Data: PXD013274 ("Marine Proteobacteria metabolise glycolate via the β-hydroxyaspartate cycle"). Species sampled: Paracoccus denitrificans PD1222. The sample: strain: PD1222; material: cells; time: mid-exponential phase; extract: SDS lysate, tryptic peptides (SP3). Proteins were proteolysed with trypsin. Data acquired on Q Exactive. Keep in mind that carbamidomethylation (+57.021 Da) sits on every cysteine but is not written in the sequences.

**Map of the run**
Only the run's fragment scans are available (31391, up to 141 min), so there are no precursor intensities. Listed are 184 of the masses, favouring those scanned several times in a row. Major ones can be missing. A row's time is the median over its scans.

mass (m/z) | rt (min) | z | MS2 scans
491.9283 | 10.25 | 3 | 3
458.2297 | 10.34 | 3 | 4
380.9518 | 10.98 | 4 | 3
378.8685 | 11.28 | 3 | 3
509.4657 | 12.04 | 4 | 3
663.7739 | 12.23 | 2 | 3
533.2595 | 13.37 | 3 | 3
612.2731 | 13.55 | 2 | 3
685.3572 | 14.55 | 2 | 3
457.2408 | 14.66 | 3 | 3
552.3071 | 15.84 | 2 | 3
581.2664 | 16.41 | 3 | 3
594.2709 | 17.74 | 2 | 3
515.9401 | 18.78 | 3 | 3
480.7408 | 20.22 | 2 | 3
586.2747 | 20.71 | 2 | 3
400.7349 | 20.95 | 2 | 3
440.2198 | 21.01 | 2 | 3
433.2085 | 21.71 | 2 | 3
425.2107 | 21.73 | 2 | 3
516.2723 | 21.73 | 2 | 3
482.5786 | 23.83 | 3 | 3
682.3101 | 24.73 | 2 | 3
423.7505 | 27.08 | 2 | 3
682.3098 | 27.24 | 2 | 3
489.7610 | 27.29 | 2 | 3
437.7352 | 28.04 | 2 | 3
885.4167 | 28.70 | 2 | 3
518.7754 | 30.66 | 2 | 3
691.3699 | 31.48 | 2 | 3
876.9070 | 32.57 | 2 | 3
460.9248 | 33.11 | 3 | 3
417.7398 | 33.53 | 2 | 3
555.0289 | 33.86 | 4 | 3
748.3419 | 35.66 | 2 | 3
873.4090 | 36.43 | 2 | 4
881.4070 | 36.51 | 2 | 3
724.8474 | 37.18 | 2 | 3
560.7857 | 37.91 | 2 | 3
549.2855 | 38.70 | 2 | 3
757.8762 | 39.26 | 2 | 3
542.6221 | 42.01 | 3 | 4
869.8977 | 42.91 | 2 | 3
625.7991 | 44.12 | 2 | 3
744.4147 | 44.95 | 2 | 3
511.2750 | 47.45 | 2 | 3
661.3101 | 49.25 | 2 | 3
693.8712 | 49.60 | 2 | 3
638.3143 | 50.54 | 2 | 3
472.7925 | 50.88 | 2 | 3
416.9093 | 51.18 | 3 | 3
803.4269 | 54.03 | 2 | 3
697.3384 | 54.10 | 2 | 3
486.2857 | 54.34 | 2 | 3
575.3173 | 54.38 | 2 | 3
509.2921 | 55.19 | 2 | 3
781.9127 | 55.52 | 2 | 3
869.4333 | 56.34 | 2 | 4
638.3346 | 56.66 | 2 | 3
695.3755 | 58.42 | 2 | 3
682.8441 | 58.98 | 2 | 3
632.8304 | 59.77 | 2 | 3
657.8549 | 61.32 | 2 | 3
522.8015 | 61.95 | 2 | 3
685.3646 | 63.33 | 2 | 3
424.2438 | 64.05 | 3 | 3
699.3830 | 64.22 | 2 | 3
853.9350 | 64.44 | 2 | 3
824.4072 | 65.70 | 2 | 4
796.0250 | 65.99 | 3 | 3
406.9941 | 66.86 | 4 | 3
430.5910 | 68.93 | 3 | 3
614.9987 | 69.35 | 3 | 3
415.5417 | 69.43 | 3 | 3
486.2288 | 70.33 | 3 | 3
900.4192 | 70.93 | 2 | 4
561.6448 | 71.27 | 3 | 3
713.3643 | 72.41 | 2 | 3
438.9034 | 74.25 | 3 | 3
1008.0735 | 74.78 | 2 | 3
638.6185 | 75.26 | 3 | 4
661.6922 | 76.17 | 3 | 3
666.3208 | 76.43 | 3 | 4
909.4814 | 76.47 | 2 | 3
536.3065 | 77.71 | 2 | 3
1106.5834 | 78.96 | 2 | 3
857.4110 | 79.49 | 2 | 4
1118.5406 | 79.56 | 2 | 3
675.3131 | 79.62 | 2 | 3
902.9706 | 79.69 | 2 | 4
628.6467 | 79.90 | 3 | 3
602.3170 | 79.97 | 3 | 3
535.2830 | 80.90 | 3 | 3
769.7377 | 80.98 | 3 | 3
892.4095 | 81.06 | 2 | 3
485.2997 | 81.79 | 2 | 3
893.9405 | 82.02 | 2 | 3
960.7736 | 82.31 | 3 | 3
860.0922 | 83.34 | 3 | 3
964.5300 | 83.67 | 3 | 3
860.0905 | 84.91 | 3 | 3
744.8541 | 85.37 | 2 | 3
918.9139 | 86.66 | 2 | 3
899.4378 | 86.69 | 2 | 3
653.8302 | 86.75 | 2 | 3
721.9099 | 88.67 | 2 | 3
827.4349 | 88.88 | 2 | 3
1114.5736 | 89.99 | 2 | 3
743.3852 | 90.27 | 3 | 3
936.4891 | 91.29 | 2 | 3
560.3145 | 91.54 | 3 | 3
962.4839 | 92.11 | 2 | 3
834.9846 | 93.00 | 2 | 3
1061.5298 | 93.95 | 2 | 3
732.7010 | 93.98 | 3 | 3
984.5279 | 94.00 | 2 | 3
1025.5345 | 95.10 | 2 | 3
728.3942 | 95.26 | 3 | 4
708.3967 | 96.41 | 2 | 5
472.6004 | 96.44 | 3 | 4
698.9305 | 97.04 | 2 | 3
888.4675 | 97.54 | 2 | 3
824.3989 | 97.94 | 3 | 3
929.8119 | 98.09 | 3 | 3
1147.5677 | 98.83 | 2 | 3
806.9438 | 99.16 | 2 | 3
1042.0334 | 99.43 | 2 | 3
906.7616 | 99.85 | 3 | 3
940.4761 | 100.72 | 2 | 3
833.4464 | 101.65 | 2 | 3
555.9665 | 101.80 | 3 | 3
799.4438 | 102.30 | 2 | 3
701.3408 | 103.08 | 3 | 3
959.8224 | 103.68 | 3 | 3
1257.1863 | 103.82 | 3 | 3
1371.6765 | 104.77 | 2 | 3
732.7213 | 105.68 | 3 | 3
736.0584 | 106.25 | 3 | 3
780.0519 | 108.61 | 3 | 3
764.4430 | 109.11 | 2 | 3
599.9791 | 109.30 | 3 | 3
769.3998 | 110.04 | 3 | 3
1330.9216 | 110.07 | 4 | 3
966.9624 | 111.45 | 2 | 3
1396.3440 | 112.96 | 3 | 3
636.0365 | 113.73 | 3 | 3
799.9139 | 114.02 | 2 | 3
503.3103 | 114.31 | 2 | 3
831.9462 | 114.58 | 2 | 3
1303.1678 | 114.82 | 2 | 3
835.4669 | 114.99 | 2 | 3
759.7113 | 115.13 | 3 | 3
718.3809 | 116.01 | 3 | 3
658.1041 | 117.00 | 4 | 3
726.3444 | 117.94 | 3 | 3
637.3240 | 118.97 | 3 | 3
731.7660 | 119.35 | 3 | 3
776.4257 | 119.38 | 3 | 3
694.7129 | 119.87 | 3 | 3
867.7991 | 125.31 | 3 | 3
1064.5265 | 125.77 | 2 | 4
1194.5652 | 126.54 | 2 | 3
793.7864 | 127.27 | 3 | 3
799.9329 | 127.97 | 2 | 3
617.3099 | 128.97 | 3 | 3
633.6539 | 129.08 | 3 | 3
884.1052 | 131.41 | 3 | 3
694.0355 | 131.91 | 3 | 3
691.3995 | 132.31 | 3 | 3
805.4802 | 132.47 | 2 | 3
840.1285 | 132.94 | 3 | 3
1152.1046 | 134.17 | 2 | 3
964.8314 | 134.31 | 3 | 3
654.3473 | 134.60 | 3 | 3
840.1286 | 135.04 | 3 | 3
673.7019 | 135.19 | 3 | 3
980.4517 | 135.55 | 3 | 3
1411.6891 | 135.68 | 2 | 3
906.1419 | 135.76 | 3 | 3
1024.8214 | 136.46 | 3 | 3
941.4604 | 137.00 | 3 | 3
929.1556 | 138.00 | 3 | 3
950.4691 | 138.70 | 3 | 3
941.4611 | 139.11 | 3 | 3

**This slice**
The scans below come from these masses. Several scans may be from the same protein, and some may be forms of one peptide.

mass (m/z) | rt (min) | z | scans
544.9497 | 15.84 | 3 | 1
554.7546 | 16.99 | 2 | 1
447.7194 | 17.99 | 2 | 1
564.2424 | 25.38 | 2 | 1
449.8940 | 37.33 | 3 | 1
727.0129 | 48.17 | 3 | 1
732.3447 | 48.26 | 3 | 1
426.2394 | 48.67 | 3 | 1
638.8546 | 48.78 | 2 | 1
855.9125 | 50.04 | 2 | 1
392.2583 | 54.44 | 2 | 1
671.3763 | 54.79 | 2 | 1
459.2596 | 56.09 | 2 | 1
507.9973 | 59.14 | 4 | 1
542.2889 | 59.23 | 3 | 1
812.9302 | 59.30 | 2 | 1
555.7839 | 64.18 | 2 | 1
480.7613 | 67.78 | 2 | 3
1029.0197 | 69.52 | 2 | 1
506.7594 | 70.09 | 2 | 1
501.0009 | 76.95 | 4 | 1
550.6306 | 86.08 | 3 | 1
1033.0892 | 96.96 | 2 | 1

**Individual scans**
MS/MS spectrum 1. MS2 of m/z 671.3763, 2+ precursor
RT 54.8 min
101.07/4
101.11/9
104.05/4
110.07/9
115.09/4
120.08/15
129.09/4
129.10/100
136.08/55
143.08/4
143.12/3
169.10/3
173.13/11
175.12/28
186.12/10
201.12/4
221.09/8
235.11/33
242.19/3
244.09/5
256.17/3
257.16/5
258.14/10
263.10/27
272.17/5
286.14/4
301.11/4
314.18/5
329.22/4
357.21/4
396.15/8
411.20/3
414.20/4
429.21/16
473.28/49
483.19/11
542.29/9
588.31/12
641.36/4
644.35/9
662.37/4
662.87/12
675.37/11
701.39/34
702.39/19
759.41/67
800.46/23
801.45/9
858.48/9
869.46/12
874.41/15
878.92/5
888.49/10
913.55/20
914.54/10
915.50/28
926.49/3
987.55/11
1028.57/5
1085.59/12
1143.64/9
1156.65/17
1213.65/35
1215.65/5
Hits:
#1 KGAGDLVLDGAGLR, probability 0.99
Protein: Aminopeptidase N (Pden_4053, A1B9C5)
What each peak is: 175.12 y1; 473.28 y5; 588.31 y6; 701.39 y7; 800.46 y8; 913.55 y9; 1028.57 y10; 1085.59 y11; 1156.65 y12; 1213.65 y13; 186.12 b2; 257.16 b3; 314.18 b4; 429.21 b5; 542.29 b6; 641.36 b7; 869.46 b9; 926.49 b10; 169.10 b2-NH3; 411.20 b5-H2O; 101.11 a1; 662.37 p-H2O^2; 662.87 p-NH3^2; 244.09 AGD internal; 286.14 GDL internal; 301.11 GAGD internal

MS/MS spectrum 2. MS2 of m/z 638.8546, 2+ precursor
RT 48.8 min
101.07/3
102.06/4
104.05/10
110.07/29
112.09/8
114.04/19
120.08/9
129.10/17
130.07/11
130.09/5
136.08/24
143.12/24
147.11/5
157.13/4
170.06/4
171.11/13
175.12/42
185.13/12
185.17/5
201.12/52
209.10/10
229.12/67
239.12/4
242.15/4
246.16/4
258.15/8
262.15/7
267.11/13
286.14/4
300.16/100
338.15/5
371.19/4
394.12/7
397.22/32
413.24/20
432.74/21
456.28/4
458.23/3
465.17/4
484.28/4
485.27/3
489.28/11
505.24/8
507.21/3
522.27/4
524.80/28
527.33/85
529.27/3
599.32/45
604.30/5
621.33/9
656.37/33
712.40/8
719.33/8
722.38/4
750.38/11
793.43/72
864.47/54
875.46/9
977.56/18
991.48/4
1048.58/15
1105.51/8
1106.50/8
Hits:
#1 DIALAHEPALAR, probability 0.99
Protein: Aminopeptidase N (Pden_4053, A1B9C5)
What each peak is: 175.12 y1; 246.16 y2; 527.33 y5; 656.37 y6; 793.43 y7; 397.22 y7^2; 864.47 y8; 432.74 y8^2; 977.56 y9; 489.28 y9^2; 1048.58 y10; 524.80 y10^2; 229.12 b2; 300.16 b3; 413.24 b4; 484.28 b5; 621.33 b6; 750.38 b7; 201.12 a2; 456.28 a5; 722.38 a7; 157.13 IA-CO internal; 185.13 IA internal; 209.10 AH internal; 239.12 HE-CO internal; 267.11 HE internal; 338.15 AHE internal; 102.06 immonium E; 110.07 immonium H; 112.09 immonium R-NH3

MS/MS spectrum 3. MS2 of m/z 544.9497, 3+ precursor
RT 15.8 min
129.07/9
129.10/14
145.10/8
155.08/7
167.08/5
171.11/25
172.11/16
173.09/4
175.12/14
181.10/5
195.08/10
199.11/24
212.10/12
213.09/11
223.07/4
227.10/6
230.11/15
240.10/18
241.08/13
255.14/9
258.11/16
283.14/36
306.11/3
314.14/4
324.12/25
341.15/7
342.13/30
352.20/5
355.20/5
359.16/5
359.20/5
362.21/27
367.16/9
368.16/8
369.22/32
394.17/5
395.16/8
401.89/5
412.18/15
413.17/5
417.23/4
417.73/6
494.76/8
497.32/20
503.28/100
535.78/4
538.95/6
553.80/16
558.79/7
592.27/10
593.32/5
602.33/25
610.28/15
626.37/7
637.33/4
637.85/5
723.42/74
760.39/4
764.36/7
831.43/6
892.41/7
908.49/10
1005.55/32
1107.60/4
Hits:
#1 QETAPTPGQPEKPPR, probability 0.99
Protein: Aminopeptidase N (Pden_4053, A1B9C5)
What each peak is: 175.12 y1; 369.22 y3; 497.32 y4; 626.37 y5; 723.42 y6; 362.21 y6^2; 908.49 y8; 1005.55 y9; 503.28 y9^2; 553.80 y10^2; 602.33 y11^2; 637.85 y12^2; 258.11 b2; 359.16 b3; 255.14 y2-NH3; 352.20 y3-NH3; 417.23 y7-H2O^2; 417.73 y7-NH3^2; 494.76 y9-NH3^2; 593.32 y11-H2O^2; 240.10 b2-H2O; 241.08 b2-NH3; 341.15 b3-H2O; 342.13 b3-NH3; 412.18 b4-H2O; 610.28 b6-H2O; 764.36 b8-H2O; 892.41 b9-H2O; 230.11 a2; 538.95 p-H2O^3; 145.10 TA-CO internal; 155.08 PG internal; 171.11 PT-CO internal; 173.09 TA internal; 181.10 PT-H2O internal; 199.11 PT internal; 227.10 PE internal; 283.14 PGQ internal; 355.20 PEK internal; 637.33 PGQPEK internal

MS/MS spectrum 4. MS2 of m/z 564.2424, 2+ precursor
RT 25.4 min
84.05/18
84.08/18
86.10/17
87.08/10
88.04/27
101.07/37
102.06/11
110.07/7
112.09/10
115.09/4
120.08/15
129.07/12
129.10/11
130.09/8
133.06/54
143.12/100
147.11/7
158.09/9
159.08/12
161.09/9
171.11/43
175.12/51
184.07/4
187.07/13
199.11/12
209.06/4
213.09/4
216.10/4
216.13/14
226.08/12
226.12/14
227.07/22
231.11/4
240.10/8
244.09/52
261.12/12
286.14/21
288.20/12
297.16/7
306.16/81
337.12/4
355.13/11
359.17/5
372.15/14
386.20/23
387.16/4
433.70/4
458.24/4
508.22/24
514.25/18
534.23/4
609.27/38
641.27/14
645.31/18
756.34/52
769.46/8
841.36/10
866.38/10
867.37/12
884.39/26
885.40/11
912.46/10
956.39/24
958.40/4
Hits:
#1 DQQFTSDMR, probability 0.99
Protein: Aminopeptidase N (Pden_4053, A1B9C5)
What each peak is: 175.12 y1; 306.16 y2; 508.22 y4; 609.27 y5; 756.34 y6; 884.39 y7; 244.09 b2; 372.15 b3; 158.09 y1-NH3; 866.38 y7-H2O; 867.37 y7-NH3; 433.70 y7-H2O^2; 226.08 b2-H2O; 227.07 b2-NH3; 355.13 b3-NH3; 88.04 a1; 216.10 a2; 84.05 immonium Q-NH3; 101.07 immonium Q; 112.09 immonium R-NH3; 120.08 immonium F

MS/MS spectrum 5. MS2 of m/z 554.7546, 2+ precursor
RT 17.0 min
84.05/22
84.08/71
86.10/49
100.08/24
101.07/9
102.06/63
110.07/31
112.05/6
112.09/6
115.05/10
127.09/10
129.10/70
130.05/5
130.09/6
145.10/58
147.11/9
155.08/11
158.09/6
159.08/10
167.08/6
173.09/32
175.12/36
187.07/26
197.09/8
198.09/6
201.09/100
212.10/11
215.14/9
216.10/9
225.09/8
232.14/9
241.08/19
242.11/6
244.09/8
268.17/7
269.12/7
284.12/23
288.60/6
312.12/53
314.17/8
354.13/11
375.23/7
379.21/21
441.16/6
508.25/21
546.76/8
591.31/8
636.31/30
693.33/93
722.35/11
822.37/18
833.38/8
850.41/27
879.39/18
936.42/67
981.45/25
Hits:
#1 ATGGEGGAEFGR, probability 0.99
Protein: Aminopeptidase N (Pden_4053, A1B9C5)
What each peak is: 175.12 y1; 232.14 y2; 379.21 y3; 508.25 y4; 636.31 y6; 693.33 y7; 822.37 y8; 879.39 y9; 936.42 y10; 173.09 b2; 158.09 y1-NH3; 155.08 b2-H2O; 212.10 b3-H2O; 269.12 b4-H2O; 145.10 a2; 198.09 TGG-H2O internal; 216.10 TGG internal; 244.09 GGE internal; 84.05 immonium E-H2O; 102.06 immonium E; 112.09 immonium R-NH3

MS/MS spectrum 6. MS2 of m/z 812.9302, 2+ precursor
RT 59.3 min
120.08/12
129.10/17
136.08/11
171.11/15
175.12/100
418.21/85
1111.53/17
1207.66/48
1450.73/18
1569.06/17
Hits:
#1 VALNVWVRPGDQDR, probability 0.60
#2 something unlisted, probability 0.40
Protein: Aminopeptidase N (Pden_4053, A1B9C5), if the peptide is right
What each peak is: 175.12 y1; 418.21 y3; 171.11 b2; 1207.66 b11; 1450.73 b13; 1111.53 y9-NH3

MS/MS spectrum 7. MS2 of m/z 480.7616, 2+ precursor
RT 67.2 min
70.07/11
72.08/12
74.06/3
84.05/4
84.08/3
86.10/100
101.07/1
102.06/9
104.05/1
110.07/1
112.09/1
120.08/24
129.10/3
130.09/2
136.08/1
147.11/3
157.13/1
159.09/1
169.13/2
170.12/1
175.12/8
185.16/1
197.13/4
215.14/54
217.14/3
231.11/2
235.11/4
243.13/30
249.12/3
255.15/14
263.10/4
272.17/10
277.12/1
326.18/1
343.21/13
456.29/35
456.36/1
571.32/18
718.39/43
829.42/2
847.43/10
Hits:
#1 LEFDLAPR, probability 0.99
Protein: Aminopeptidase N (Pden_4053, A1B9C5)
What each peak is: 175.12 y1; 272.17 y2; 343.21 y3; 456.29 y4; 571.32 y5; 718.39 y6; 847.43 y7; 243.13 b2; 255.15 y2-NH3; 326.18 y3-NH3; 829.42 y7-H2O; 215.14 a2; 235.11 FD-CO internal; 249.12 EF-CO internal; 263.10 FD internal; 277.12 EF internal; 70.07 immonium P; 84.05 immonium E-H2O; 86.10 immonium L/I; 102.06 immonium E; 112.09 immonium R-NH3; 120.08 immonium F

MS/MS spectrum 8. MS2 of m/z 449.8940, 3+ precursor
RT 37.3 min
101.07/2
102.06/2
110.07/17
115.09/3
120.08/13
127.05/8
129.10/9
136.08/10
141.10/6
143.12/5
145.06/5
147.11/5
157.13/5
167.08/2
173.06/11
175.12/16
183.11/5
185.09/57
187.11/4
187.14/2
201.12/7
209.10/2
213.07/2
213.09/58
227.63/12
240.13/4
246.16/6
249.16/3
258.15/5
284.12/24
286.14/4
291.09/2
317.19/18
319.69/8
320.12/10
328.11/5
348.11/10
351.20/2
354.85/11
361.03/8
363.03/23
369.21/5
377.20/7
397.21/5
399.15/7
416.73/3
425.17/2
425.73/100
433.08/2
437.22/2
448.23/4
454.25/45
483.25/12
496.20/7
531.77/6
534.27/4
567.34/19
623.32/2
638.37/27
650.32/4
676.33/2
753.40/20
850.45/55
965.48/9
Hits:
#1 GDIPDPDAIHAAR, probability 0.99
Protein: Aminopeptidase N (Pden_4053, A1B9C5)
What each peak is: 175.12 y1; 246.16 y2; 317.19 y3; 454.25 y4; 227.63 y4^2; 567.34 y5; 638.37 y6; 319.69 y6^2; 753.40 y7; 377.20 y7^2; 850.45 y8; 425.73 y8^2; 965.48 y9; 483.25 y9^2; 531.77 y10^2; 354.85 y10^3; 173.06 b2; 286.14 b3; 437.22 y4-NH3; 416.73 y8-H2O^2; 145.06 a2; 258.15 a3; 185.09 PD-CO internal; 209.10 HA internal; 213.09 PD internal; 284.12 PDA internal; 328.11 DPD internal; 397.21 PDAI internal; 399.15 DPDA internal; 425.17 PDPD internal; 534.27 PDAIH internal; 110.07 immonium H

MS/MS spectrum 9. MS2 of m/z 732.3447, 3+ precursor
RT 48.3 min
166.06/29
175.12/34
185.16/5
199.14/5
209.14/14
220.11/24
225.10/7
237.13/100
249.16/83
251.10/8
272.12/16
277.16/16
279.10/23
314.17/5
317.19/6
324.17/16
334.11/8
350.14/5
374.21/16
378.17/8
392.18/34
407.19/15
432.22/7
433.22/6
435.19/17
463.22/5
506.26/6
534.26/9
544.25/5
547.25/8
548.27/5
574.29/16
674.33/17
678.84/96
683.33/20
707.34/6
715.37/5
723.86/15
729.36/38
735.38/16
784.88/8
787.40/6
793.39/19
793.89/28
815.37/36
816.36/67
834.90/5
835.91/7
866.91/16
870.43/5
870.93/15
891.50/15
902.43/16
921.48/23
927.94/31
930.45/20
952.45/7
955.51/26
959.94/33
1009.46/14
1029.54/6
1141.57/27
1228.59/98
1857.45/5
Hits:
#1 LYDAM[Oxidation]QTPGPYRPDAEGAAR, probability 0.99
Protein: Aminopeptidase N (Pden_4053, A1B9C5)
What each peak is: 175.12 y1; 317.19 y3; 374.21 y4; 574.29 y6; 678.84 y13^2; 729.36 y14^2; 793.39 y15^2; 866.91 y16^2; 902.43 y17^2; 959.94 y18^2; 277.16 b2; 392.18 b3; 463.22 b4; 784.88 y15-NH3^2; 870.43 y17-CH4SO^2; 927.94 y18-CH4SO^2; 249.16 a2; 334.11 DAM[Oxidation] internal; 350.14 YDA internal
Further peaks fit a co-eluting peptide: GVDYVIPGNDDAAR, 2+, precursor 731.35. Ions: 272.12 b3; 432.22 y4; 435.19 b4; 534.26 b5; 547.25 y5; 815.37 y8

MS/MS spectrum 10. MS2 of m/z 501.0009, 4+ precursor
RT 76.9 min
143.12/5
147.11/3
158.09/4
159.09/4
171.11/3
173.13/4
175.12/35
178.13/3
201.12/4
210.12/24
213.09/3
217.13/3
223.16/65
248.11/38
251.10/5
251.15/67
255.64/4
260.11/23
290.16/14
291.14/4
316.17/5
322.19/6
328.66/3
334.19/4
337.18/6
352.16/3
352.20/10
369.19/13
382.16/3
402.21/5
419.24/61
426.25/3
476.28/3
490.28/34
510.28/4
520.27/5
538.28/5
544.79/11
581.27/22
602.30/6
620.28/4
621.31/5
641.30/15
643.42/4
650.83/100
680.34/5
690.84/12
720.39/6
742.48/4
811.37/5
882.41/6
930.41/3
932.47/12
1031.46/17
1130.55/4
Hits:
#1 HITWYPDRPDVMAPFR, probability 0.99
Protein: Aminopeptidase N (Pden_4053, A1B9C5)
What each peak is: 175.12 y1; 322.19 y2; 419.24 y3; 210.12 y3^2; 490.28 y4; 621.31 y5; 720.39 y6; 932.47 y8; 544.79 y9^2; 602.30 y10^2; 650.83 y11^2; 251.15 b2; 352.20 b3; 538.28 b4; 641.30 b10^2; 690.84 b11^2; 158.09 y1-NH3; 402.21 y3-NH3; 334.19 b3-H2O; 520.27 b4-H2O; 223.16 a2; 510.28 a4; 213.09 PD internal; 369.19 PDR internal; 581.27 PDRPD internal; 680.34 PDRPDV internal; 159.09 immonium W

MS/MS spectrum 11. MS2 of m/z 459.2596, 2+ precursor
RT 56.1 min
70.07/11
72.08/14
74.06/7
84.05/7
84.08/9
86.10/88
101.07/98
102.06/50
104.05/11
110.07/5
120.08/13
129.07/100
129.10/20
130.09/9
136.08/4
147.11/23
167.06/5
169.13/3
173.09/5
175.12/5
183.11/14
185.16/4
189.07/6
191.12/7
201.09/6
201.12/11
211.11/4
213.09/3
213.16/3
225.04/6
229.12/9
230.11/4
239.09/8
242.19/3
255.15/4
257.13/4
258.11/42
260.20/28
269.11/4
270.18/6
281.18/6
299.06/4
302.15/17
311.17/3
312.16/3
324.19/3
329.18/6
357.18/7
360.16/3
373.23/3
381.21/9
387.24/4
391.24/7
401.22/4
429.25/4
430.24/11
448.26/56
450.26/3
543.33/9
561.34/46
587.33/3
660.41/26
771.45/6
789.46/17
Hits:
#1 GAEVIGMLK, probability 0.99
Protein: Aminopeptidase N (Pden_4053, A1B9C5)
What each peak is: 147.11 y1; 260.20 y2; 391.24 y3; 448.26 y4; 561.34 y5; 281.18 y5^2; 660.41 y6; 789.46 y7; 129.07 b2; 258.11 b3; 357.18 b4; 129.10 y1-H2O; 130.09 y1-NH3; 242.19 y2-H2O; 373.23 y3-H2O; 771.45 y7-H2O; 101.07 a2; 230.11 a3; 329.18 a4; 450.26 p-H2O^2; 173.09 AE-CO internal; 185.16 VI-CO internal; 189.07 GM internal; 201.09 AE internal; 201.12 EV-CO internal; 211.11 EV-H2O internal; 213.16 VI internal; 229.12 EV internal; 270.18 VIG internal; 302.15 IGM internal; 401.22 VIGM internal; 72.08 immonium V; 84.05 immonium E-H2O; 84.08 immonium K-NH3; 86.10 immonium L/I; 102.06 immonium E; 104.05 immonium M

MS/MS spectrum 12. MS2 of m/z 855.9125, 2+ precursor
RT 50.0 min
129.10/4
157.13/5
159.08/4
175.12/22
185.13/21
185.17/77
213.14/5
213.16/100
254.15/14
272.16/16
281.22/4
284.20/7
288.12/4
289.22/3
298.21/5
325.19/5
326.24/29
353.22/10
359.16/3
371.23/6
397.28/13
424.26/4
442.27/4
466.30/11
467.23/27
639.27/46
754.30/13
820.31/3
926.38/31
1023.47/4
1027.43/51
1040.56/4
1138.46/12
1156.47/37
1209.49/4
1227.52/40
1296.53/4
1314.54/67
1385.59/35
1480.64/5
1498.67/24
Hits:
#1 LVLASAETATDGDYER, probability 0.99
Protein: Aminopeptidase N (Pden_4053, A1B9C5)
What each peak is: 175.12 y1; 467.23 y3; 639.27 y5; 754.30 y6; 926.38 y8; 1027.43 y9; 1156.47 y10; 1227.52 y11; 1314.54 y12; 1385.59 y13; 1498.67 y14; 213.16 b2; 326.24 b3; 397.28 b4; 1138.46 y10-H2O; 1209.49 y11-H2O; 1296.53 y12-H2O; 1480.64 y14-H2O; 466.30 b5-H2O; 185.17 a2; 157.13 LA-CO internal; 159.08 AS internal; 185.13 LA internal; 254.15 LAS-H2O internal; 272.16 LAS internal; 284.20 VLA internal; 288.12 SAE internal; 359.16 ASAE internal; 371.23 VLAS internal

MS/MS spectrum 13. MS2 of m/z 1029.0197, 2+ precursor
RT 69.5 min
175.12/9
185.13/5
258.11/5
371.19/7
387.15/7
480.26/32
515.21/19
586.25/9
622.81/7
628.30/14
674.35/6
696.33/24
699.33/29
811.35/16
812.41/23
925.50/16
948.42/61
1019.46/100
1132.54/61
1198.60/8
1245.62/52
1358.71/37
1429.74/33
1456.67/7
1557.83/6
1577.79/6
Hits:
#1 IAADEQALLLAHDTDAYAR, probability 0.99
Protein: Aminopeptidase N (Pden_4053, A1B9C5)
What each peak is: 175.12 y1; 480.26 y4; 696.33 y6; 811.35 y7; 948.42 y8; 1019.46 y9; 1132.54 y10; 1245.62 y11; 1358.71 y12; 1429.74 y13; 185.13 b2; 371.19 b4; 628.30 b6; 699.33 b7; 812.41 b8; 925.50 b9; 1577.79 b15; 258.11 EQ internal; 387.15 AADE internal

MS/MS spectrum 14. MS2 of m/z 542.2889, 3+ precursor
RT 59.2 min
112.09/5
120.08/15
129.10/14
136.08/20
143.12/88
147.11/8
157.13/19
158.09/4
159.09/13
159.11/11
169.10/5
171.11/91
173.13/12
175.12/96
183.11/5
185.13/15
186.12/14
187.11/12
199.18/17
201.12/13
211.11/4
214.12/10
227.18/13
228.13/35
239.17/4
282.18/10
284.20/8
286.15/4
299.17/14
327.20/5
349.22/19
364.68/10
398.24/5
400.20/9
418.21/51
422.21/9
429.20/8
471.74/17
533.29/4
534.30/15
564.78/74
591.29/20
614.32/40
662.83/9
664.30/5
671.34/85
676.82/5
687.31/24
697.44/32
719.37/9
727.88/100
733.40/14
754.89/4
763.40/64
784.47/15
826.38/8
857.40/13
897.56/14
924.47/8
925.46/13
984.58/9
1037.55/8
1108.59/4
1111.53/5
Hits:
#1 VALNVWVRPGDQDR, probability 0.99
Protein: Aminopeptidase N (Pden_4053, A1B9C5)
What each peak is: 175.12 y1; 418.21 y3; 687.31 y6; 422.21 y7^2; 471.74 y8^2; 564.78 y9^2; 614.32 y10^2; 671.34 y11^2; 727.88 y12^2; 763.40 y13^2; 171.11 b2; 284.20 b3; 398.24 b4; 158.09 y1-NH3; 400.20 y3-H2O; 826.38 y7-NH3; 924.47 y8-H2O; 925.46 y8-NH3; 1111.53 y9-NH3; 662.83 y11-NH3^2; 719.37 y12-NH3^2; 754.89 y13-NH3^2; 143.12 a2; 157.13 AL-CO internal; 185.13 AL internal; 186.12 NV-CO internal; 214.12 NV internal; 228.13 LN internal; 286.15 VW internal; 299.17 ALN internal; 327.20 LNV internal; 112.09 immonium R-NH3; 159.09 immonium W
Further peaks fit a co-eluting peptide: VSLSPQIIAR, 2+, precursor 542.33. Ions: 187.11 b2; 697.44 y6; 784.47 y7; 897.56 y8; 984.58 y9

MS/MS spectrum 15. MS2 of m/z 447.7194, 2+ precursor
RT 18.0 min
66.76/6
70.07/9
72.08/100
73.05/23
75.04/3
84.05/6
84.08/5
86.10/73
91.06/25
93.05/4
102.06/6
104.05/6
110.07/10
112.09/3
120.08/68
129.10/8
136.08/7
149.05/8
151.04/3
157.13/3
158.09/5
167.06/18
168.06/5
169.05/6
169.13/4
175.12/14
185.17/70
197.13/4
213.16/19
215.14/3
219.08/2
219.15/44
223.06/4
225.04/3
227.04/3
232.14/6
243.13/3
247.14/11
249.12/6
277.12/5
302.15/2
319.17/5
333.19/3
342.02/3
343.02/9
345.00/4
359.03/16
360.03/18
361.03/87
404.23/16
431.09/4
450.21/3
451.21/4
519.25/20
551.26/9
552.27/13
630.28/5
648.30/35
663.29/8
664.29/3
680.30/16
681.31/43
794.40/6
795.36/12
Hits:
#1 VFEDATGR, probability 0.99
Protein: Aminopeptidase N (Pden_4053, A1B9C5)
What each peak is: 175.12 y1; 232.14 y2; 333.19 y3; 404.23 y4; 519.25 y5; 648.30 y6; 795.36 y7; 247.14 b2; 663.29 b6; 158.09 y1-NH3; 630.28 y6-H2O; 219.15 a2; 72.08 immonium V; 84.05 immonium E-H2O; 102.06 immonium E; 112.09 immonium R-NH3; 120.08 immonium F

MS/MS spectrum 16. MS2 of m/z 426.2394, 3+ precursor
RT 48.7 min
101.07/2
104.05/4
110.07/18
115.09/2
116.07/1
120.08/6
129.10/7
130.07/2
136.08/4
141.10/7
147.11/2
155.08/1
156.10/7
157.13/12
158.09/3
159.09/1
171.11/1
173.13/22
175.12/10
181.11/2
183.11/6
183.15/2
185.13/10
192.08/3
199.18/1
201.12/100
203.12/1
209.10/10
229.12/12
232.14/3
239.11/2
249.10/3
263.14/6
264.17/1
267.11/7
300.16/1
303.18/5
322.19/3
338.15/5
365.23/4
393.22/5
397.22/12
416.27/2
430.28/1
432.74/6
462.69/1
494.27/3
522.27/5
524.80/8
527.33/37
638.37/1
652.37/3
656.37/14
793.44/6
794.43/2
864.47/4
The same neutral mass as scan 2, at another charge and at about the same time. Recurring here: scan 2's y1, y5, y6, y7, y7^2, y8, y8^2 and y10^2.
Hits:
#1 DIALAHEPALAR, probability 0.99
Protein: Aminopeptidase N (Pden_4053, A1B9C5)
What each peak is: 175.12 y1; 430.28 y4; 527.33 y5; 264.17 y5^2; 656.37 y6; 793.44 y7; 397.22 y7^2; 864.47 y8; 432.74 y8^2; 524.80 y10^2; 229.12 b2; 300.16 b3; 158.09 y1-NH3; 638.37 y6-H2O; 201.12 a2; 157.13 IA-CO internal; 181.11 AH-CO internal; 185.13 IA internal; 209.10 AH internal; 239.11 HE-CO internal; 249.10 HE-H2O internal; 267.11 HE internal; 322.19 LAH internal; 338.15 AHE internal; 393.22 ALAH internal; 110.07 immonium H

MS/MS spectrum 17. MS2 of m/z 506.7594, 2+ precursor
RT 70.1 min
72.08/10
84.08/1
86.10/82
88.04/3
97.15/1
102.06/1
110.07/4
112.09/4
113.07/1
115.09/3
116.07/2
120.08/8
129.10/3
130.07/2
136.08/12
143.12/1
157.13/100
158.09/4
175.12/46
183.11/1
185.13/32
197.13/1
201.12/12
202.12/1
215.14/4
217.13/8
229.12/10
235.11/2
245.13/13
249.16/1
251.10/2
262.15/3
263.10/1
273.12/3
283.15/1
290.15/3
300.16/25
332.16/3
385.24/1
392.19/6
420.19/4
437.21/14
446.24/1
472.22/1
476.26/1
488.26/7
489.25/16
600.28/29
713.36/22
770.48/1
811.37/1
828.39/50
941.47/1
Hits:
#1 ALDLYFDR, probability 0.99
Protein: Aminopeptidase N (Pden_4053, A1B9C5)
What each peak is: 175.12 y1; 290.15 y2; 437.21 y3; 600.28 y4; 713.36 y5; 828.39 y6; 941.47 y7; 185.13 b2; 300.16 b3; 158.09 y1-NH3; 273.12 y2-NH3; 420.19 y3-NH3; 811.37 y6-NH3; 157.13 a2; 201.12 LD-CO internal; 229.12 LD internal; 235.11 FD-CO internal; 263.10 FD internal; 86.10 immonium L/I; 88.04 immonium D; 112.09 immonium R-NH3; 120.08 immonium F; 136.08 immonium Y

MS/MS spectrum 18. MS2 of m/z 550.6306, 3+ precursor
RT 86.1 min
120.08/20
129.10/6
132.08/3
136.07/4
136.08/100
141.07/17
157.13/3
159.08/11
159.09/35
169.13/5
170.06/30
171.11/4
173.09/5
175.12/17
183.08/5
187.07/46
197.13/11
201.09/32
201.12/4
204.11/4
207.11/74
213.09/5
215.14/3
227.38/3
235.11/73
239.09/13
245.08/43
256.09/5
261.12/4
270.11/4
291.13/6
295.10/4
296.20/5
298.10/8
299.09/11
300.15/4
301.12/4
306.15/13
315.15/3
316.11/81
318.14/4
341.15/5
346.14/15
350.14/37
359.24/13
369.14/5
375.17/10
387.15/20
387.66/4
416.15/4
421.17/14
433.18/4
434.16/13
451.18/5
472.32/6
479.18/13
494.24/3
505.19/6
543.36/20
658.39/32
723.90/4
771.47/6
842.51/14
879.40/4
Hits:
#1 WQAGHDLALDALIAR, probability 0.99
Protein: Aminopeptidase N (Pden_4053, A1B9C5)
What each peak is: 175.12 y1; 359.24 y3; 472.32 y4; 543.36 y5; 658.39 y6; 771.47 y7; 842.51 y8; 315.15 b2; 879.40 b8; 159.09 immonium W

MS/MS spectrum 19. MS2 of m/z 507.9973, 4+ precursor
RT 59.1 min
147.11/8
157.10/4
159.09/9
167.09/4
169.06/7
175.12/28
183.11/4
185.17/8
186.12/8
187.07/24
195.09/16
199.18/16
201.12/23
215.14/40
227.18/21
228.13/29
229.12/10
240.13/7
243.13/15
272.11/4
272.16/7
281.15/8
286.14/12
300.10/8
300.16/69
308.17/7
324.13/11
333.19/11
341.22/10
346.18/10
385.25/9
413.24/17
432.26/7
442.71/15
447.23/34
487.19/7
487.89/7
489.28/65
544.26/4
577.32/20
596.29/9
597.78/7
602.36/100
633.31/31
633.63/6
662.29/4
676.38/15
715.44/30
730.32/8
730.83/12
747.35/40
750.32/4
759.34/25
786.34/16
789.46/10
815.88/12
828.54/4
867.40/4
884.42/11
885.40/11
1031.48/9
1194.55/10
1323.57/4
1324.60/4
Hits:
#1 IEGVIGHEYFHNWTGNR, probability 0.99
Protein: Aminopeptidase N (Pden_4053, A1B9C5)
What each peak is: 175.12 y1; 346.18 y3; 447.23 y4; 633.31 y5; 747.35 y6; 884.42 y7; 442.71 y7^2; 1031.48 y8; 1194.55 y9; 597.78 y9^2; 1323.57 y10; 662.29 y10^2; 730.83 y11^2; 759.34 y12^2; 815.88 y13^2; 544.26 y13^3; 596.29 y15^3; 243.13 b2; 300.16 b3; 730.32 y6-NH3; 867.40 y7-NH3; 750.32 y12-H2O^2; 885.40 y15-NH3^2; 215.14 a2; 272.16 a3; 157.10 GV internal; 167.09 GH-CO internal; 169.06 EG-H2O internal; 187.07 EG internal; 195.09 GH internal; 286.14 EGV internal; 308.17 IGH internal; 324.13 GHE internal; 487.19 GHEY internal; 159.09 immonium W
Further peaks fit a co-eluting peptide: LNLVAAM[Oxidation]IR, 2+, precursor 508.80. Ions: 228.13 b2; 341.22 b3; 577.32 y5; 676.38 y6; 789.46 y7

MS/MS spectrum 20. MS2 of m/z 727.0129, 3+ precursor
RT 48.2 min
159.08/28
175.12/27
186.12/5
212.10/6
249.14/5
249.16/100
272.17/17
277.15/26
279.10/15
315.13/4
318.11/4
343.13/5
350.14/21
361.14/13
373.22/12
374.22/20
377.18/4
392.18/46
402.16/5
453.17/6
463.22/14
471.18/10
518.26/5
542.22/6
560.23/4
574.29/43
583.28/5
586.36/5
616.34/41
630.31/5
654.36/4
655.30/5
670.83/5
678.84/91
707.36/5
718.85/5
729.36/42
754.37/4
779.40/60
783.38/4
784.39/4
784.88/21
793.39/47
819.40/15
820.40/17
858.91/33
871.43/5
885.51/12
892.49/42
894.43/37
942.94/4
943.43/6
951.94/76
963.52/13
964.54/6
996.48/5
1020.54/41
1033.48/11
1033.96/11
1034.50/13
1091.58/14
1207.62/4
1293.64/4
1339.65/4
Compared with scan 9, this peptide measures about 16.00 Da lighter. Shared peaks include that scan's b3, b4, y1, y4, y6, y13^2, y14^2 and y15^2. Moved by the same mass, divided by the ion's charge: scan 9's y16^2 to 858.91, y17^2 to 894.43, y18^2 to 951.94.
Hits:
#1 LYDAMQTPGPYRPDAEGAAR, probability 0.99
Protein: Aminopeptidase N (Pden_4053, A1B9C5)
What each peak is: 175.12 y1; 374.22 y4; 574.29 y6; 630.31 y12^2; 678.84 y13^2; 729.36 y14^2; 793.39 y15^2; 858.91 y16^2; 894.43 y17^2; 951.94 y18^2; 1033.48 y19^2; 277.15 b2; 392.18 b3; 463.22 b4; 1339.65 y13-NH3; 784.39 y15-H2O^2; 784.88 y15-NH3^2; 942.94 y18-H2O^2; 943.43 y18-NH3^2; 249.16 a2; 279.10 YD internal; 318.11 DAM internal; 350.14 YDA internal

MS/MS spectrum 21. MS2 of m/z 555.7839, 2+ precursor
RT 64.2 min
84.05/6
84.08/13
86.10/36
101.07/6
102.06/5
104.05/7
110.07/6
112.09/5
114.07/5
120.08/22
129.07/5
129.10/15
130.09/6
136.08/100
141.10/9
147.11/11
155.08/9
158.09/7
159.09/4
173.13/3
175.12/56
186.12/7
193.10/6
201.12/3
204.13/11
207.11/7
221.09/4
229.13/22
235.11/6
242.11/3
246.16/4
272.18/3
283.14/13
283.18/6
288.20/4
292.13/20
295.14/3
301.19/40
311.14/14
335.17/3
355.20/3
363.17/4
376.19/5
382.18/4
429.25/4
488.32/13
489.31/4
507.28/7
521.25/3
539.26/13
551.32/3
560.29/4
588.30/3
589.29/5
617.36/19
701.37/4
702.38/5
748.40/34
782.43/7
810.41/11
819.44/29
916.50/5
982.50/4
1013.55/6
Hits:
#1 AGYAMESLIR, probability 0.99
Protein: Aminopeptidase N (Pden_4053, A1B9C5)
What each peak is: 175.12 y1; 288.20 y2; 488.32 y4; 617.36 y5; 748.40 y6; 819.44 y7; 982.50 y8; 129.07 b2; 292.13 b3; 363.17 b4; 158.09 y1-NH3; 101.07 a2; 335.17 a4; 173.13 SL-CO internal; 193.10 GY-CO internal; 201.12 SL internal; 207.11 YA-CO internal; 221.09 GY internal; 235.11 YA internal; 84.05 immonium E-H2O; 86.10 immonium L/I; 102.06 immonium E; 104.05 immonium M; 112.09 immonium R-NH3; 136.08 immonium Y

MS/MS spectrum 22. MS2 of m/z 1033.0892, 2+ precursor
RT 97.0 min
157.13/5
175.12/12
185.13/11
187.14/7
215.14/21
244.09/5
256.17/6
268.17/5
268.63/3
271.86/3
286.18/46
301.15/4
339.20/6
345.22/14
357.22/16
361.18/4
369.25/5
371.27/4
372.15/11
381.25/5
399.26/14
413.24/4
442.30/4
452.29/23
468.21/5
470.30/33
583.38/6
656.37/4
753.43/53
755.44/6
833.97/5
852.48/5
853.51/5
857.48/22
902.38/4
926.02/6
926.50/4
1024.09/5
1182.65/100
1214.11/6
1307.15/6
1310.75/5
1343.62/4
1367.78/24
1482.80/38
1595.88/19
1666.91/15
Hits:
#1 TLALAIDGKPLDLALAQGER, probability 0.99
Protein: Aminopeptidase N (Pden_4053, A1B9C5)
What each peak is: 175.12 y1; 361.18 y3; 857.48 y8; 1182.65 y11; 1310.75 y12; 1367.78 y13; 1482.80 y14; 1595.88 y15; 1666.91 y16; 833.97 y16^2; 926.02 y18^2; 215.14 b2; 286.18 b3; 399.26 b4; 470.30 b5; 583.38 b6; 755.44 b8; 268.17 b3-H2O; 381.25 b4-H2O; 452.29 b5-H2O; 187.14 a2; 371.27 a4; 442.30 a5; 1024.09 p-H2O^2; 157.13 LA-CO internal; 185.13 LA internal; 256.17 ALA internal; 301.15 DGK internal; 369.25 LALA internal; 413.24 LAID internal
Further peaks fit a co-eluting peptide: DGAQLADFSGRPQPGDVFEEQVPPVDLGR, 3+, precursor 1032.83. Ions: 244.09 b3; 345.22 y3; 372.15 b4; 656.37 y6; 753.43 y7

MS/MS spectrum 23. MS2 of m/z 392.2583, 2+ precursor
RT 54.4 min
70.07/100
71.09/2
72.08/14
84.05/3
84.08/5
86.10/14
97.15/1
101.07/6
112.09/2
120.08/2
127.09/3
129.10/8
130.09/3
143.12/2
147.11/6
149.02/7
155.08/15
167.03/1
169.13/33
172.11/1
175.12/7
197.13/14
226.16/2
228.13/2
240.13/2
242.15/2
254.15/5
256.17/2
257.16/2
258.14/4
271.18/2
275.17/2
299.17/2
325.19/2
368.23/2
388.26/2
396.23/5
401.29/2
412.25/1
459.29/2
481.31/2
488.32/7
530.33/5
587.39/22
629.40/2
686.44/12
Hits:
#1 PVVSLLR, probability 0.90
Protein: Aminopeptidase N (Pden_4053, A1B9C5)
What each peak is: 175.12 y1; 401.29 y3; 488.32 y4; 587.39 y5; 197.13 b2; 271.18 y2-NH3; 169.13 a2; 70.07 immonium P; 72.08 immonium V; 86.10 immonium L/I; 112.09 immonium R-NH3

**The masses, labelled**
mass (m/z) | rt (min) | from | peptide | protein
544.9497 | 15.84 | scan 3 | QETAPTPGQPEKPPR | Aminopeptidase N (A1B9C5)
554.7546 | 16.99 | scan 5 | ATGGEGGAEFGR | Aminopeptidase N (A1B9C5)
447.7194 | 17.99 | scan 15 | VFEDATGR | Aminopeptidase N (A1B9C5)
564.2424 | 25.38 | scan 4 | DQQFTSDMR | Aminopeptidase N (A1B9C5)
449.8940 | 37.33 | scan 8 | GDIPDPDAIHAAR | Aminopeptidase N (A1B9C5)
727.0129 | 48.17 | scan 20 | LYDAMQTPGPYRPDAEGAAR | Aminopeptidase N (A1B9C5)
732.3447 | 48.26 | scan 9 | LYDAM[Oxidation]QTPGPYRPDAEGAAR | Aminopeptidase N (A1B9C5)
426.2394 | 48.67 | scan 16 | DIALAHEPALAR | Aminopeptidase N (A1B9C5)
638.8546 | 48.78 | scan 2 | DIALAHEPALAR | Aminopeptidase N (A1B9C5)
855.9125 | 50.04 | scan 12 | LVLASAETATDGDYER | Aminopeptidase N (A1B9C5)
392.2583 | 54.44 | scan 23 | PVVSLLR | Aminopeptidase N (A1B9C5)
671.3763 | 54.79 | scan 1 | KGAGDLVLDGAGLR | Aminopeptidase N (A1B9C5)
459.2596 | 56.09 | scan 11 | GAEVIGMLK | Aminopeptidase N (A1B9C5)
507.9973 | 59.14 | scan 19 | IEGVIGHEYFHNWTGNR | Aminopeptidase N (A1B9C5)
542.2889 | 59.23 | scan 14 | VALNVWVRPGDQDR | Aminopeptidase N (A1B9C5)
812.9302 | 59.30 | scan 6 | VALNVWVRPGDQDR (uncertain) | Aminopeptidase N (A1B9C5), if the peptide is right
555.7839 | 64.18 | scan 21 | AGYAMESLIR | Aminopeptidase N (A1B9C5)
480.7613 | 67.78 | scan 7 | LEFDLAPR | Aminopeptidase N (A1B9C5)
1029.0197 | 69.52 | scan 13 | IAADEQALLLAHDTDAYAR | Aminopeptidase N (A1B9C5)
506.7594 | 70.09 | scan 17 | ALDLYFDR | Aminopeptidase N (A1B9C5)
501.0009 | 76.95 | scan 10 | HITWYPDRPDVMAPFR | Aminopeptidase N (A1B9C5)
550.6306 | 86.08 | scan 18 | WQAGHDLALDALIAR | Aminopeptidase N (A1B9C5)
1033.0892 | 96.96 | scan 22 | TLALAIDGKPLDLALAQGER | Aminopeptidase N (A1B9C5)

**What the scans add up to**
- Scans 1, 2, 3, 4, 5, 7, 8, 9, 10, 11, 12, 13, 14, 15, 16, 17, 18, 19, 20, 21, 22 and 23: 20 peptides of Aminopeptidase N (Pden_4053, A1B9C5). These scans cover residues 22-29, 42-75, 124-139, 198-221, 264-296, 316-324, 373-381, 392-399, 413-420, 454-468, 508-514, 526-571, 607-619 and 625-656 of its 847 residues. Scan 6 may belong here too.